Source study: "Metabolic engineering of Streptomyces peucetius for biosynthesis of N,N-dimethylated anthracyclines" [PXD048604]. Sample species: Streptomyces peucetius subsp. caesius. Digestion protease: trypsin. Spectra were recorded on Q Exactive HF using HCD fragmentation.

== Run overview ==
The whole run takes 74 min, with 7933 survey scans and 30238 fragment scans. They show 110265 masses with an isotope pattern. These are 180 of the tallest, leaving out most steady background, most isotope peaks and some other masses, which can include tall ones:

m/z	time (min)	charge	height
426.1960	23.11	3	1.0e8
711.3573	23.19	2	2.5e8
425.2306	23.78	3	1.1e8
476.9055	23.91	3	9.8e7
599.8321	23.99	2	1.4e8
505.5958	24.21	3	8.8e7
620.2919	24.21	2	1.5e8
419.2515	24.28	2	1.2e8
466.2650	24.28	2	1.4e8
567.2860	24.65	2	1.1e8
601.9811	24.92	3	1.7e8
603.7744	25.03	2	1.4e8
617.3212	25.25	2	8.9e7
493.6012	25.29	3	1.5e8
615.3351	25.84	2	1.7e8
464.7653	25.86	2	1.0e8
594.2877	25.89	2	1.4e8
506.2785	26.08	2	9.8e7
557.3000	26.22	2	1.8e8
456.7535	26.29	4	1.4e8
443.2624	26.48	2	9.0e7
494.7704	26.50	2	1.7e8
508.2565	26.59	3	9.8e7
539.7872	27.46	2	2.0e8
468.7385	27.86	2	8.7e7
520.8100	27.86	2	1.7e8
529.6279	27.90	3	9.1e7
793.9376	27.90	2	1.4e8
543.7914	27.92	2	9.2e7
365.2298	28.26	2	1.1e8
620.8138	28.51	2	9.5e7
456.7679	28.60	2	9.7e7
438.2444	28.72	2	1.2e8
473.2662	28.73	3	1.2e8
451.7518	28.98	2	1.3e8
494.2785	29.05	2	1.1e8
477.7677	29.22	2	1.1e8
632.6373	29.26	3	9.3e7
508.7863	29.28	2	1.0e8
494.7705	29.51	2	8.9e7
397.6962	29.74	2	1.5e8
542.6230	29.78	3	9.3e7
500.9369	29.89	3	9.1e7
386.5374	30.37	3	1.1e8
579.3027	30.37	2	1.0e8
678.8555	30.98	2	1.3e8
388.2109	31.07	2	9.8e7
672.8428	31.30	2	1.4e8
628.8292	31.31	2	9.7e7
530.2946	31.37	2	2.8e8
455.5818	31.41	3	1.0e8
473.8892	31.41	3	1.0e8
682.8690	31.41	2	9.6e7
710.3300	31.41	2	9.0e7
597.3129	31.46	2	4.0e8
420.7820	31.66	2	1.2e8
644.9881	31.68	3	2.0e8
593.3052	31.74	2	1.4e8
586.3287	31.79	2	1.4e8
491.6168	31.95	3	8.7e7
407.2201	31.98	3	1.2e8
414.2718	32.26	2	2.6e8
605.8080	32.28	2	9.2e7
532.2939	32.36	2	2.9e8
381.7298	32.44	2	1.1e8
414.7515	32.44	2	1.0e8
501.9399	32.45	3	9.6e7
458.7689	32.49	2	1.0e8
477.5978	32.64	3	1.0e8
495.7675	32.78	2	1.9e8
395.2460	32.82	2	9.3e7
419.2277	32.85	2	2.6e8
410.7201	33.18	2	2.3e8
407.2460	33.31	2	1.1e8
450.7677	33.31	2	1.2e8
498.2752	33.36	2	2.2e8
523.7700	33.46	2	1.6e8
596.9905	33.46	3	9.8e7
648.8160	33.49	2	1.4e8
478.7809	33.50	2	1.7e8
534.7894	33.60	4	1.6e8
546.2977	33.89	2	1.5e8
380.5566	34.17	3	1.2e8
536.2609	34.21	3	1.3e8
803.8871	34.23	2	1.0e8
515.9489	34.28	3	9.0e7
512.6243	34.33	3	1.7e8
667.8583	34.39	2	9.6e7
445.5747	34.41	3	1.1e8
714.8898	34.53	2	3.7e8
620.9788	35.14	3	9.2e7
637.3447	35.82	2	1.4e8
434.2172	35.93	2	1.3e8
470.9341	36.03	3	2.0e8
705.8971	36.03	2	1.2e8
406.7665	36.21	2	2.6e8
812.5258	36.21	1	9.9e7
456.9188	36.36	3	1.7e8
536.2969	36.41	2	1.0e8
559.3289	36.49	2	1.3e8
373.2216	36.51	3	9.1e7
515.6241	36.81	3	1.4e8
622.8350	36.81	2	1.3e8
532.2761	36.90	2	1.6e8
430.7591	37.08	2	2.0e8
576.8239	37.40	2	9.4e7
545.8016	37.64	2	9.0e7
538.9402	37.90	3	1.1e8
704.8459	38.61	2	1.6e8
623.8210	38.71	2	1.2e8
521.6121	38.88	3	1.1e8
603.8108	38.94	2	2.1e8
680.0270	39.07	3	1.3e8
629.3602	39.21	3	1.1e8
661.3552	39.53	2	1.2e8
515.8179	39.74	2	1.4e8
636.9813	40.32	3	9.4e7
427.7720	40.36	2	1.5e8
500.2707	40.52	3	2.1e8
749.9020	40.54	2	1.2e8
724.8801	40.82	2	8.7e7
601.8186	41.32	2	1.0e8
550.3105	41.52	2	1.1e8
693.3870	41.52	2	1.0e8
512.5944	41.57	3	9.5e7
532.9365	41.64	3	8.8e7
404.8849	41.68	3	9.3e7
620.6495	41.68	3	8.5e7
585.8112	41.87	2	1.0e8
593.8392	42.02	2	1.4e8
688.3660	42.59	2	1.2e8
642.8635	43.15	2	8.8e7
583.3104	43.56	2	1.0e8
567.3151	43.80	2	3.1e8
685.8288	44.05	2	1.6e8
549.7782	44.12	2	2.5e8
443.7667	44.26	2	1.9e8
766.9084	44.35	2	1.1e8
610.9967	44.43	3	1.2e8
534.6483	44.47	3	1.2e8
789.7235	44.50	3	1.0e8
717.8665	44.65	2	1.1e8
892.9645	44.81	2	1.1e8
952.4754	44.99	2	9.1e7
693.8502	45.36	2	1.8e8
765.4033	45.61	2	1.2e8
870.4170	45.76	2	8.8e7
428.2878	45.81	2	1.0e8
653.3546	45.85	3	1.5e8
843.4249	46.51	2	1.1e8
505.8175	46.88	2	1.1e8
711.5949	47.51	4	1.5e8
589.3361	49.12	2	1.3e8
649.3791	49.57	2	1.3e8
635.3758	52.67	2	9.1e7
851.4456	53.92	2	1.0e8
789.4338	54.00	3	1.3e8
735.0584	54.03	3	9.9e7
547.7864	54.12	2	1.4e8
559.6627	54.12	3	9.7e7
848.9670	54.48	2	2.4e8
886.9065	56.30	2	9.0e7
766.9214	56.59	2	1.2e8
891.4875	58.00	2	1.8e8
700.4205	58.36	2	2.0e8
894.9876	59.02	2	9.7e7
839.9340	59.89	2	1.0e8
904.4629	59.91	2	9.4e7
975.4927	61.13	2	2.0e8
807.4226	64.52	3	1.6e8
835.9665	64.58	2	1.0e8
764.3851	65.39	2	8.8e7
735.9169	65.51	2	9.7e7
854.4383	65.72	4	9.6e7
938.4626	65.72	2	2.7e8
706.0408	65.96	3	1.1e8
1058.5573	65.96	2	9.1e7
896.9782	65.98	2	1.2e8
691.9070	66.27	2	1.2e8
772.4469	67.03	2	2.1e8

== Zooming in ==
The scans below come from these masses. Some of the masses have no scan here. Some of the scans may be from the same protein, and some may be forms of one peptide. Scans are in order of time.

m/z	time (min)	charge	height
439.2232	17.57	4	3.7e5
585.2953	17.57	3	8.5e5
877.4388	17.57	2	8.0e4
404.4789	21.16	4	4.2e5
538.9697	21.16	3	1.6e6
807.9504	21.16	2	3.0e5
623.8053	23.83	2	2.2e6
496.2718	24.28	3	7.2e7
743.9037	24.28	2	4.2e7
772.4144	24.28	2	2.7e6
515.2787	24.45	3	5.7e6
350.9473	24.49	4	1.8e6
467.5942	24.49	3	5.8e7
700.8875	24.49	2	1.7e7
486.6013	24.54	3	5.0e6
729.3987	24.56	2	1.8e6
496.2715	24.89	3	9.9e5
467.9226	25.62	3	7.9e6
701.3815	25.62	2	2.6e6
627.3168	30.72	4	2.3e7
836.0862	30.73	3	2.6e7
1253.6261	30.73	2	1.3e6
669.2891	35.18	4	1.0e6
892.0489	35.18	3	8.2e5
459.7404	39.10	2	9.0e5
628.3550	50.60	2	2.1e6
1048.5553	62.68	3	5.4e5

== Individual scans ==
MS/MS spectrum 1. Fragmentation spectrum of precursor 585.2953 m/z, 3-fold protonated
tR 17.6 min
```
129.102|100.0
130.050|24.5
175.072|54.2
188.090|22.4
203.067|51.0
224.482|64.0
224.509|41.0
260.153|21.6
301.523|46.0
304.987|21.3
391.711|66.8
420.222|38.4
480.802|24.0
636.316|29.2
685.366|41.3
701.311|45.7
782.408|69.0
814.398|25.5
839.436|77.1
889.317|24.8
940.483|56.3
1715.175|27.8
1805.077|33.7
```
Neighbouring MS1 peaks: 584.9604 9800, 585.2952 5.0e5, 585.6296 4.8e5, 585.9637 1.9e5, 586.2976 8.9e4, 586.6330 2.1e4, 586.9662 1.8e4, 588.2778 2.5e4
Peak labels:
  129.102 y1-H2O
  175.072 a2
  203.067 b2
  391.711 y7++
  420.222 y8++
  685.366 y6
  701.311 b7
  782.408 y7
  814.398 b8
  839.436 y8
  940.483 y9
Candidate sequences: {"DSSDKPALTGPSEGHKK": "fairly high, 90%"}

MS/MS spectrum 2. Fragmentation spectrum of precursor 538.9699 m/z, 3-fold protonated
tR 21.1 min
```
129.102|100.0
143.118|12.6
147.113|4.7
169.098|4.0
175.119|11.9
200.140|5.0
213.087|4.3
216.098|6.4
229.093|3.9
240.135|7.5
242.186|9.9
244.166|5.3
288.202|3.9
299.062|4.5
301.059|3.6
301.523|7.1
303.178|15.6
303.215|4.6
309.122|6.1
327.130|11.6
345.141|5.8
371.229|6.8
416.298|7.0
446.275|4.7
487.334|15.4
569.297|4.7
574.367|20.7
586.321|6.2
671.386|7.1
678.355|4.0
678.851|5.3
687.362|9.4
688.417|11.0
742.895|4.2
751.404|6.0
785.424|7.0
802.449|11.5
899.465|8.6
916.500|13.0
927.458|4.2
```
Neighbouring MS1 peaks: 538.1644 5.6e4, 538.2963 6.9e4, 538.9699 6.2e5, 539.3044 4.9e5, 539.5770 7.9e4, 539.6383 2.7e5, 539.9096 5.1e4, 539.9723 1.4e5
Peak labels:
  129.102 y1-H2O
  147.113 y1
  200.140 y3-NH3++
  216.098 internal TN
  229.093 internal NN
  242.186 b2
  244.166 y4++
  303.215 y2
  327.130 internal ETN-H2O
  345.141 internal ETN
  371.229 b3
  416.298 y3
  487.334 y4
  569.297 b5-NH3
  574.367 y5
  586.321 b5
  671.386 y6-NH3
  678.355 y12-H2O++
  678.851 y12-NH3++
  687.362 y12++
  688.417 y6
  742.895 y13-NH3++
  751.404 y13++
  785.424 y7-NH3
  802.449 y7
  899.465 y8-NH3
  916.500 y8
Candidate sequences: {"LKETNLNNNSALRK": "high, 99%"}

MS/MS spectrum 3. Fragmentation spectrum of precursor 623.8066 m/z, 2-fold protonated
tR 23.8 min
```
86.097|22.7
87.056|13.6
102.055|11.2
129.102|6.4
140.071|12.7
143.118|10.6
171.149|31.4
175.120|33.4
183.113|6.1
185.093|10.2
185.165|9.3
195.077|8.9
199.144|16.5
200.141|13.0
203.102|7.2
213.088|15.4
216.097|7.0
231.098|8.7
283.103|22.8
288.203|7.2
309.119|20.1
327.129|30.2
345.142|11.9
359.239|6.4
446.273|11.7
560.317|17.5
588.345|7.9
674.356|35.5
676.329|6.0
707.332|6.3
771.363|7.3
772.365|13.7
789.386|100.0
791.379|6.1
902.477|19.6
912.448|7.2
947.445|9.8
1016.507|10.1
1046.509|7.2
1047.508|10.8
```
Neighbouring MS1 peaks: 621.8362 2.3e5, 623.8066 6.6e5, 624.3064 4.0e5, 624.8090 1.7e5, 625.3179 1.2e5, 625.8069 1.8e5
Peak labels:
  86.097 L/I immonium
  87.056 N immonium
  102.055 a1
  175.120 y1
  203.102 a2
  213.088 b2-H2O
  216.097 internal TN
  231.098 b2
  288.203 y2
  327.129 b3-H2O
  345.142 b3
  359.239 y3
  446.273 y4
  560.317 y5
  674.356 y6
  772.365 y7-NH3
  789.386 y7
  902.477 y8
  1016.507 y9
Candidate sequences: {"ETNLN[+0.9840]NNSALR": "fairly high, 95%"}

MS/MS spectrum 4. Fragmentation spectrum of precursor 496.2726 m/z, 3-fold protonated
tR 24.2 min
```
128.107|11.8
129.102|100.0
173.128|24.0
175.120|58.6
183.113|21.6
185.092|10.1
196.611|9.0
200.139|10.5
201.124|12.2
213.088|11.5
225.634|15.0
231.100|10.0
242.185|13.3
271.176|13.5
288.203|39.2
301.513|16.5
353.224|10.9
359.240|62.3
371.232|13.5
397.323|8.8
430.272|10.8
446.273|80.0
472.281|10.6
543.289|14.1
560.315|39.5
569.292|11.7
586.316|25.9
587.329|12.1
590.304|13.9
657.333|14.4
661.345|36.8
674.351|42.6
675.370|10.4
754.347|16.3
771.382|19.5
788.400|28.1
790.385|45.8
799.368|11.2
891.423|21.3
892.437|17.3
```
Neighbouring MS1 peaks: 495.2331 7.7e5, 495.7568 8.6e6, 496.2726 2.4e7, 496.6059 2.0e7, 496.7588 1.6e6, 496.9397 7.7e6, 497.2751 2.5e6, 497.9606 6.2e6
Against scan 2, this peptide measures about 128.09 Da lighter. The peaks in common include that scan's b2, b3 and b5. Moved by the same mass: scan 2's y2 to 175.120 (y1 here), y3 to 288.203 (y2 here), y4 to 359.240 (y3 here), y5 to 446.273 (y4 here), y6 to 560.315 (y5 here).
Peak labels:
  175.120 y1
  213.088 internal ET-H2O
  231.100 internal ET
  242.185 b2
  271.176 y2-NH3
  288.203 y2
  353.224 b3-H2O
  359.240 y3
  371.232 b3
  446.273 y4
  472.281 b4
  543.289 y5-NH3
  560.315 y5
  569.292 b5-NH3
  586.316 b5
  657.333 y6-NH3
  674.351 y6
  771.382 y7-NH3
  788.400 y7
Candidate sequences: {"LKETNLNNNSALR": "high, 98%"}

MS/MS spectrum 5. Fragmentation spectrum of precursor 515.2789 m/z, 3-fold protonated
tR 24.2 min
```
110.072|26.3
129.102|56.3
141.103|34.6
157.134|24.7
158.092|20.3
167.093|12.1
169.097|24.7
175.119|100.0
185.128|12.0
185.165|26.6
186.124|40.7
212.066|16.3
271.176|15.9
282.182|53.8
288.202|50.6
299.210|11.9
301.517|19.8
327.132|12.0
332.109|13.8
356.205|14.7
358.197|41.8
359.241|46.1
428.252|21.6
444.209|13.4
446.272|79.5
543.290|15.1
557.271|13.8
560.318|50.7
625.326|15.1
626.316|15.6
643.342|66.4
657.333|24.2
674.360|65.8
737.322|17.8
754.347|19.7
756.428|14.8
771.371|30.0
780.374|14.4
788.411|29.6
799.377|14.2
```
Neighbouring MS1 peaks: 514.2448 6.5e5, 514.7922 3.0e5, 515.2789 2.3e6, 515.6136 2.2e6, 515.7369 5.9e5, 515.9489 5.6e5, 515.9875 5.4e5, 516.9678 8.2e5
Compared with scan 4, the neutral mass is about 57.02 Da heavier. The peaks in common include that scan's y1, y2, y3, y4, y5, y6 and y7. Moved by the same mass: that scan's b2 to 299.210, b3 to 428.252, b5 to 643.342.
Peak labels:
  141.103 b2-H2O++
  157.134 internal AL-CO
  158.092 y1-NH3
  175.119 y1
  185.128 internal AL
  271.176 y2-NH3
  282.182 b2-NH3
  288.202 y2
  299.210 b2
  359.241 y3
  428.252 b3
  446.272 y4
  543.290 y5-NH3
  560.318 y5
  625.326 b5-H2O
  626.316 b5-NH3
  643.342 b5
  657.333 y6-NH3
  674.360 y6
  756.428 b6
  771.371 y7-NH3
  788.411 y7
Candidate sequences: {"[+57.0215]-LKETNLNNNSALR": "medium, 70%"}

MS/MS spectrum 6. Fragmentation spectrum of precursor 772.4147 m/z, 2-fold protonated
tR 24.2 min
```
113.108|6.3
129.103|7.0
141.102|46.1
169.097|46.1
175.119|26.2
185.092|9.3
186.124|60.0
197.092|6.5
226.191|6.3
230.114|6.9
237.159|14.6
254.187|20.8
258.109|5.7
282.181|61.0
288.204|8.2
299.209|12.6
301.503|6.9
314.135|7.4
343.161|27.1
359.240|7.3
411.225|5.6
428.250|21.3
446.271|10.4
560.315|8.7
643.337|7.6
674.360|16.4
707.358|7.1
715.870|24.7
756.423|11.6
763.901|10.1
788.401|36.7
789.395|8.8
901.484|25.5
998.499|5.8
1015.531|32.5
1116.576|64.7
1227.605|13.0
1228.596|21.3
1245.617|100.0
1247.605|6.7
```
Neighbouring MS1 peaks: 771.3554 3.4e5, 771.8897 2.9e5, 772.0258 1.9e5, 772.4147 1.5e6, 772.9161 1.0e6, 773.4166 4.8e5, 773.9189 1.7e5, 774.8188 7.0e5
Compared with scan 4, this peptide measures about 57.02 Da heavier. The peaks in common include scan 4's y1, y2, y3, y4, y5, y6 and y7. Moved by the same mass: scan 4's b2 to 299.209, b3 to 428.250, b5 to 643.337.
Peak labels:
  175.119 y1
  282.181 b2-NH3
  288.204 y2
  299.209 b2
  359.240 y3
  411.225 b3-NH3
  428.250 b3
  446.271 y4
  560.315 y5
  643.337 b5
  674.360 y6
  707.358 y12-NH3++
  715.870 y12++
  756.423 b6
  763.901 precursor-NH3++
  788.401 y7
  901.484 y8
  998.499 y9-NH3
  1015.531 y9
  1116.576 y10
  1227.605 y11-H2O
  1228.596 y11-NH3
  1245.617 y11
Candidate sequences: {"LK[+57.0215]ETNLNNNSALR": "medium, 70%", "[+57.0215]-LKETNLNNNSALR": "very low, 5%"}
The fragments leave the site open.

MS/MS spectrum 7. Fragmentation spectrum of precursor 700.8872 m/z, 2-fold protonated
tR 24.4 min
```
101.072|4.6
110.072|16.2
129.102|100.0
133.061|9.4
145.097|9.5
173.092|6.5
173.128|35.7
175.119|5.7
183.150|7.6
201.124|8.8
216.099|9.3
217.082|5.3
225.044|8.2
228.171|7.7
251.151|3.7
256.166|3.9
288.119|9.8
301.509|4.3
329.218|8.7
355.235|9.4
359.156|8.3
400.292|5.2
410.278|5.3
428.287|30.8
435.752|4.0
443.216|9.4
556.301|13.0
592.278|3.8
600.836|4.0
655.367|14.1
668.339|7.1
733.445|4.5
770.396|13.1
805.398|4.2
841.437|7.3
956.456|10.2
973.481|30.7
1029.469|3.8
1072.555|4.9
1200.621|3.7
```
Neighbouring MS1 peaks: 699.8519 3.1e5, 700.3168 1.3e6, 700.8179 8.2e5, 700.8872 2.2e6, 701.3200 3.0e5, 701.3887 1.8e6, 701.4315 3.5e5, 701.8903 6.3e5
Peak labels:
  110.072 H immonium
  133.061 y1
  173.128 a2
  201.124 b2
  329.218 b3
  400.292 a4
  410.278 b4-H2O
  428.287 b4
  435.752 b8++
  443.216 internal PAHH
  556.301 internal PAHHL
  600.836 y11++
  655.367 internal PAHHLV
  668.339 y6
  733.445 b7
  805.398 y7
  956.456 y9-NH3
  973.481 y9
  1072.555 y10
Candidate sequences: {"TVKVPAHHLVDAN": "high, 99%"}

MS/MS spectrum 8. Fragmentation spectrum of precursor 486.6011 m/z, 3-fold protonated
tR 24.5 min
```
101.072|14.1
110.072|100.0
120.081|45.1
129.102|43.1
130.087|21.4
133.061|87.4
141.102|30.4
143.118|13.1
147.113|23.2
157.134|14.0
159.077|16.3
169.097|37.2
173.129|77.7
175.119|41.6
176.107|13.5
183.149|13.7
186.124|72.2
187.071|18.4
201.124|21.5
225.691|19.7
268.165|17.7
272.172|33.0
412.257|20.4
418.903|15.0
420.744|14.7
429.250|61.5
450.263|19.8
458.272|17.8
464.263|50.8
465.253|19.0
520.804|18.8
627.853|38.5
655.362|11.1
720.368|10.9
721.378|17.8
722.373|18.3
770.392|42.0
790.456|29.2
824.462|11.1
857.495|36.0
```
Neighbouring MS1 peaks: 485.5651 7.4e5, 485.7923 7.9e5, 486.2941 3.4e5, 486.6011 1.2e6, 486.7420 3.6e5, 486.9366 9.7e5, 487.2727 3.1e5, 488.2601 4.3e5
Peak labels:
  110.072 H immonium
  133.061 y1
  173.129 a2
  187.071 y2-NH3
  201.124 b2
  268.165 internal VPA
  464.263 b8++
  520.804 b9++
  627.853 b11++
  790.456 b7
Candidate sequences: {"TVK[+57.0215]VPAHHLVDAN": "very low, 30%", "TVKVPAH[+57.0215]HLVDAN": "very low, 20%", "[+57.0215]-TVKVPAHHLVDAN": "very low, 20%"}
The fragments leave the site open.

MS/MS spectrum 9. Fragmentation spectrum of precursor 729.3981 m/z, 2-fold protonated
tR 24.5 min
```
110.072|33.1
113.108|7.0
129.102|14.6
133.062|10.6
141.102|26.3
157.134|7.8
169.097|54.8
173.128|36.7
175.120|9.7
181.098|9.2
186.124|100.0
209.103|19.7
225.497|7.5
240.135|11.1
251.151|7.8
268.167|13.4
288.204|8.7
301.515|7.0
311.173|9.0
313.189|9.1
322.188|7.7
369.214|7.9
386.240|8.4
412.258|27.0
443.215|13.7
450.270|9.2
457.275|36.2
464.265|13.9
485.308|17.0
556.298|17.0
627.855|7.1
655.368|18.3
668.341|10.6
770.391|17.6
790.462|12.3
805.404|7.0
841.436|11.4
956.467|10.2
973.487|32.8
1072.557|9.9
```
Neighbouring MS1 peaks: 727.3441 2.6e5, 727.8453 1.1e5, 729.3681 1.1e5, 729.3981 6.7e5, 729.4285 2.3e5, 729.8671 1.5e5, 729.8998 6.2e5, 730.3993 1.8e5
Compared with scan 7, the neutral mass is about 57.02 Da heavier. The peaks in common include that scan's y1, y6, y7, y9 and y10. Shifted by that mass, divided by the ion's charge: scan 7's b3 to 386.240, b4 to 485.308, b7 to 790.462, b8++ to 464.265.
Peak labels:
  110.072 H immonium
  133.062 y1
  240.135 b2-H2O
  268.167 internal VPA
  369.214 b3-NH3
  386.240 b3
  443.215 internal PAHH
  464.265 b8++
  485.308 b4
  627.855 b11++
  655.368 internal PAHHLV
  668.341 y6
  790.462 b7
  805.404 y7
  956.467 y9-NH3
  973.487 y9
  1072.557 y10
Candidate sequences: {"[+57.0215]-TVKVPAHHLVDAN": "medium, 65%", "TVK[+57.0215]VPAHHLVDAN": "very low, 10%"}
The fragments leave the site open.

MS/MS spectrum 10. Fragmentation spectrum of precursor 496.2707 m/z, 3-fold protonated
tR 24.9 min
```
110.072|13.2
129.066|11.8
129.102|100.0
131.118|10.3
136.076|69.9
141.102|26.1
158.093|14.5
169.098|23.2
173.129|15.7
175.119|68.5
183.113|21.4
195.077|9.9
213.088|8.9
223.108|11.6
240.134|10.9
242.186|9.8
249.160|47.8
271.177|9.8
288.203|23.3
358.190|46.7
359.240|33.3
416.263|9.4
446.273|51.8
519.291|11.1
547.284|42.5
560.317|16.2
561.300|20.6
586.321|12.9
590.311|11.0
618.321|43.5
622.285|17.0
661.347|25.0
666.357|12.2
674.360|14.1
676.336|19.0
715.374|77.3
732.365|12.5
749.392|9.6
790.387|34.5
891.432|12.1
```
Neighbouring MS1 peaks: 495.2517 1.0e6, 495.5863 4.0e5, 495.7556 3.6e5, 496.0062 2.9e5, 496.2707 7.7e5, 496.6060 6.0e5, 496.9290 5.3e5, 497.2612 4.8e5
The same precursor as scan 4. Shared peaks include that scan's b2, b5, y1, y2, y3, y4, y5 and y6.
Peak labels:
  158.093 y1-NH3
  175.119 y1
  242.186 b2
  271.177 y2-NH3
  288.203 y2
  359.240 y3
  446.273 y4
  560.317 y5
  586.321 b5
  674.360 y6
Candidate sequences: {"LKETNLNNNSALR": "high, 99%"}

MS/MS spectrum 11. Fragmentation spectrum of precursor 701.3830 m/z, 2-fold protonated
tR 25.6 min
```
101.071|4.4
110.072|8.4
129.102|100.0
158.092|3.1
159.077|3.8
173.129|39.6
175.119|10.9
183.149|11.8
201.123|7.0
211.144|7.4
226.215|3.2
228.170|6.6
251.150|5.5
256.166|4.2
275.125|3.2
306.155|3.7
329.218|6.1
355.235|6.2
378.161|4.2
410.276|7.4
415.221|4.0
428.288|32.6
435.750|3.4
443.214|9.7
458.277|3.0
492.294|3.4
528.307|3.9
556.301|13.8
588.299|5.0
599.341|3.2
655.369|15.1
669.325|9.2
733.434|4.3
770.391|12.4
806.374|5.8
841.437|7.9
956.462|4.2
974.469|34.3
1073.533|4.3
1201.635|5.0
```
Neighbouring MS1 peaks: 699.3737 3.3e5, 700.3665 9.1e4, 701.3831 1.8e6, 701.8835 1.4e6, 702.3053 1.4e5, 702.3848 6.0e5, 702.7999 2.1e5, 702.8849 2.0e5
Against scan 7, this peptide measures about 0.99 Da heavier. Recurring here: scan 7's b2, b3, b4, b7 and b8++. Moved by the same mass: that scan's y6 to 669.325, y7 to 806.374, y9 to 974.469, y10 to 1073.533.
Peak labels:
  110.072 H immonium
  173.129 a2
  201.123 b2
  228.170 internal VK
  251.150 internal HL
  275.125 internal HH
  306.155 internal PAH
  329.218 b3
  410.276 b4-H2O
  428.288 b4
  435.750 b8++
  443.214 internal PAHH
  492.294 b9++
  556.301 internal PAHHL
  599.341 b11++
  655.369 internal PAHHLV
  669.325 y6
  733.434 b7
  806.374 y7
  956.462 y9-H2O
  974.469 y9
  1073.533 y10
  1201.635 y11
Candidate sequences: {"TVKVPAHHLVDAN[+0.9840]": "high, 98%"}

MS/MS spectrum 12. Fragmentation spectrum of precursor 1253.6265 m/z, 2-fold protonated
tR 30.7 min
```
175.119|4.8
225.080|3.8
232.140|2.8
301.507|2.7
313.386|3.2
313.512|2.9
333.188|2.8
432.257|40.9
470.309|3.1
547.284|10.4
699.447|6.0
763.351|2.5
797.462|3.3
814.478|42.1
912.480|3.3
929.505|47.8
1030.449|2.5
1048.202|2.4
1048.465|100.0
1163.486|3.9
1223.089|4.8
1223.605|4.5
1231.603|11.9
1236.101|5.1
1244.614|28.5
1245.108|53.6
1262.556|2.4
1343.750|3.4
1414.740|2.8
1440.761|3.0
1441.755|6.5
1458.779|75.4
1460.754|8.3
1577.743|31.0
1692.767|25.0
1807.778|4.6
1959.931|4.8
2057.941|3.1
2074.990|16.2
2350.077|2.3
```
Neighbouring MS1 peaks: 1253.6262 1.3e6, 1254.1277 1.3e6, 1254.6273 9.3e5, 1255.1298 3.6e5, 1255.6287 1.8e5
Peak labels:
  175.119 y1
  232.140 y2
  333.188 y3
  432.257 y4
  470.309 b4
  547.284 y5
  699.447 b6
  763.351 y7
  797.462 b7-NH3
  814.478 b7
  912.480 b8-NH3
  929.505 b8
  1030.449 y11-H2O
  1048.465 y11
  1163.486 y12
  1244.614 precursor-H2O++
  1245.108 precursor-NH3++
  1262.556 y13
  1343.750 b12
  1440.761 b13-H2O
  1441.755 b13-NH3
  1458.779 b13
  1577.743 y16
  1692.767 y17
  1807.778 y18
  2057.941 b20-NH3
  2074.990 b20
Candidate sequences: {"RVTITKDDTTIVDGGGNSEDVTGR": "high, 99%"}

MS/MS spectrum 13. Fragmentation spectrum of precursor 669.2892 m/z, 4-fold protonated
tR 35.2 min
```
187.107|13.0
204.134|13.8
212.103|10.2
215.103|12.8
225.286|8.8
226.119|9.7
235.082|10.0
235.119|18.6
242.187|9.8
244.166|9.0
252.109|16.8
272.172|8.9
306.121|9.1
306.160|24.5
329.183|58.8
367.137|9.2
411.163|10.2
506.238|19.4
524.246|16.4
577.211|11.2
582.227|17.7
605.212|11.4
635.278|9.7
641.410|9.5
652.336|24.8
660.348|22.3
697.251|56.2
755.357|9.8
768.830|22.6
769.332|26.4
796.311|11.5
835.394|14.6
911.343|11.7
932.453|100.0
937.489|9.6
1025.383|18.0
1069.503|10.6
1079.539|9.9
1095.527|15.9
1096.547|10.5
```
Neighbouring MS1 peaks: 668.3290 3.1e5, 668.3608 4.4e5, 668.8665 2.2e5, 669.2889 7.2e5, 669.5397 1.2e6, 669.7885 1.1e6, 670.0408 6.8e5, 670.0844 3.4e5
Peak labels:
  187.107 internal DV-CO
  215.103 internal DV
  235.082 b2-NH3
  235.119 internal HP
  252.109 b2
  306.160 y2
  367.137 b3
  506.238 y4
  582.227 b6
  635.278 y5
  697.251 b7
  768.830 y13++
  769.332 y13++ M+1
  796.311 b8
  835.394 y7
  911.343 b9
  932.453 y8
  1025.383 b10
  1069.503 y9
Candidate sequences: {"NHDSGADVDNLGYSC[+57.0215]HPTVEAEMR": "high, 99%"}

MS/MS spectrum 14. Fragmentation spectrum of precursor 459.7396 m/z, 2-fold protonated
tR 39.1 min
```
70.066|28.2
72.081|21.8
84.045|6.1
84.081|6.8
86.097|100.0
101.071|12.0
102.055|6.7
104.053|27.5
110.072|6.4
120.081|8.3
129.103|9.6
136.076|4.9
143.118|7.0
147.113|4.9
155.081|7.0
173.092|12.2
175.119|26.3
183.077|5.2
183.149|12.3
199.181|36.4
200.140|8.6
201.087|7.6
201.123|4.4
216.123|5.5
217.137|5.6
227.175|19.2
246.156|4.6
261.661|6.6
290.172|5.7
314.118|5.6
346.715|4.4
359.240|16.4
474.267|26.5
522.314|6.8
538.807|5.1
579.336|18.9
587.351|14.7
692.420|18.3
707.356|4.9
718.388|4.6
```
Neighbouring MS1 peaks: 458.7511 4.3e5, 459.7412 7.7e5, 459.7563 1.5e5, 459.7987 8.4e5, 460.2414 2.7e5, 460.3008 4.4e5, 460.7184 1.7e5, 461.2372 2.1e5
Peak labels:
  84.045 E-H2O immonium
  86.097 L/I immonium
  102.055 a1
  104.053 M immonium
  173.092 a2
  175.119 y1
  183.077 b2-H2O
  201.087 b2
  246.156 y2
  314.118 b3-H2O
  359.240 y3
  474.267 y4
  587.351 y5
  718.388 y6
Candidate sequences: {"EAMLDLAR": "high, 99%"}

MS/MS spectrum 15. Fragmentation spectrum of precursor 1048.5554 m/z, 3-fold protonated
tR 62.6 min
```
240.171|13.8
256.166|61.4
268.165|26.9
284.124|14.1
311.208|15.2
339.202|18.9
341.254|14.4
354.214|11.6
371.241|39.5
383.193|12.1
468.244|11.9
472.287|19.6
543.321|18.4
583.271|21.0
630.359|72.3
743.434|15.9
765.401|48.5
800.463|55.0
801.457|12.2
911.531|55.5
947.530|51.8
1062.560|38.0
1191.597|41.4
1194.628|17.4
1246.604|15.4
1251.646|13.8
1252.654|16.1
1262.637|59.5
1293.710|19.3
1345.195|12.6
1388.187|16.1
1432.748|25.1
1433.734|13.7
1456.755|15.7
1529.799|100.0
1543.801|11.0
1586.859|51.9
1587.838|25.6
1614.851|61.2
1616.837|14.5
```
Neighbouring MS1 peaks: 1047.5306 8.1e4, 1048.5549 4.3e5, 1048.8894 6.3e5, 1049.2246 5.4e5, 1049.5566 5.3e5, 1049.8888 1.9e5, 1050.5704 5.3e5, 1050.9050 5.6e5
Peak labels:
  256.166 b3
  268.165 internal PGL
  284.124 internal PGE
  339.202 internal APGL
  354.214 y3-NH3
  371.241 y3
  383.193 internal PGEV
  468.244 internal PGLAE
  472.287 y4
  543.321 y5
  583.271 internal PGLAED
  630.359 y6
  743.434 y7
  765.401 y15++
  800.463 y8
  911.531 b9
  947.530 y9
  1062.560 y10
  1191.597 y11
  1194.628 b12
  1251.646 y24++
  1262.637 y12
  1293.710 b13
  1388.187 y27++
  1432.748 y14
  1456.755 b14
  1529.799 y15
  1543.801 b15
  1586.859 a16
  1614.851 b16
Candidate sequences: {"AALISGELRPGEVYSAPGLAEDFGISATPVR": "high, 99%"}

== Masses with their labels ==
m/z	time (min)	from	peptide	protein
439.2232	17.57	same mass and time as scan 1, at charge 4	DSSDKPALTGPSEGHKK	-
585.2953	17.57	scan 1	DSSDKPALTGPSEGHKK	-
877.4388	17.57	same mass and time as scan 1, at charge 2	DSSDKPALTGPSEGHKK	-
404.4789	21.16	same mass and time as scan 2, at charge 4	LKETNLNNNSALRK	Lysyl oxidase family protein (A0ABY6IB94)
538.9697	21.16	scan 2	LKETNLNNNSALRK	Lysyl oxidase family protein (A0ABY6IB94)
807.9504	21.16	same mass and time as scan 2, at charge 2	LKETNLNNNSALRK	Lysyl oxidase family protein (A0ABY6IB94)
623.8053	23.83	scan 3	ETNLN[+0.9840]NNSALR	Lysyl oxidase family protein (A0ABY6IB94)
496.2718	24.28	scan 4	LKETNLNNNSALR	Lysyl oxidase family protein (A0ABY6IB94)
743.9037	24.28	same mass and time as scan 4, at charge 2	LKETNLNNNSALR	Lysyl oxidase family protein (A0ABY6IB94)
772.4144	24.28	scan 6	LK[+57.0215]ETNLNNNSALR (uncertain)	Lysyl oxidase family protein (A0ABY6IB94), if the peptide is right
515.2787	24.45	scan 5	[+57.0215]-LKETNLNNNSALR (uncertain)	Lysyl oxidase family protein (A0ABY6IB94), if the peptide is right
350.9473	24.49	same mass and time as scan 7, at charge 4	TVKVPAHHLVDAN	Lysyl oxidase family protein (A0ABY6IB94)
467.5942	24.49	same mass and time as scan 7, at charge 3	TVKVPAHHLVDAN	Lysyl oxidase family protein (A0ABY6IB94)
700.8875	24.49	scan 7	TVKVPAHHLVDAN	Lysyl oxidase family protein (A0ABY6IB94)
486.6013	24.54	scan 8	TVK[+57.0215]VPAHHLVDAN (only a guess)	Lysyl oxidase family protein (A0ABY6IB94), if the peptide is right
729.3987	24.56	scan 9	[+57.0215]-TVKVPAHHLVDAN (uncertain)	Lysyl oxidase family protein (A0ABY6IB94), if the peptide is right
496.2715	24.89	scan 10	LKETNLNNNSALR	Lysyl oxidase family protein (A0ABY6IB94)
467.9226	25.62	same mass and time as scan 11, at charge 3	TVKVPAHHLVDAN[+0.9840]	Lysyl oxidase family protein (A0ABY6IB94)
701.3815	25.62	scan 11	TVKVPAHHLVDAN[+0.9840]	Lysyl oxidase family protein (A0ABY6IB94)
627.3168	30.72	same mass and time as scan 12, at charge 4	RVTITKDDTTIVDGGGNSEDVTGR	-
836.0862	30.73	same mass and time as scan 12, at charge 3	RVTITKDDTTIVDGGGNSEDVTGR	-
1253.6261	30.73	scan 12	RVTITKDDTTIVDGGGNSEDVTGR	-
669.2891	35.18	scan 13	NHDSGADVDNLGYSC[+57.0215]HPTVEAEMR	-
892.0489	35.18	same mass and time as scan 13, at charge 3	NHDSGADVDNLGYSC[+57.0215]HPTVEAEMR	-
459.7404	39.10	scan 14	EAMLDLAR	GntR family transcriptional regulator (A0ABY6IHF7)
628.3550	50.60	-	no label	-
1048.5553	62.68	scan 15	AALISGELRPGEVYSAPGLAEDFGISATPVR	GntR family transcriptional regulator (A0ABY6IHF7)

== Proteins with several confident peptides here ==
- Scans 2, 3, 4, 7, 10 and 11: 4 peptides of Lysyl oxidase family protein (OGH68_17655, A0ABY6IB94). These scans cover residues 540-553 and 564-576 of its 576 residues. Scans 5, 6, 8 and 9 may belong here too.
- Scans 14 and 15: 2 peptides of GntR family transcriptional regulator (OGH68_35120, A0ABY6IHF7). These scans cover residues 26-64 of its 241 residues.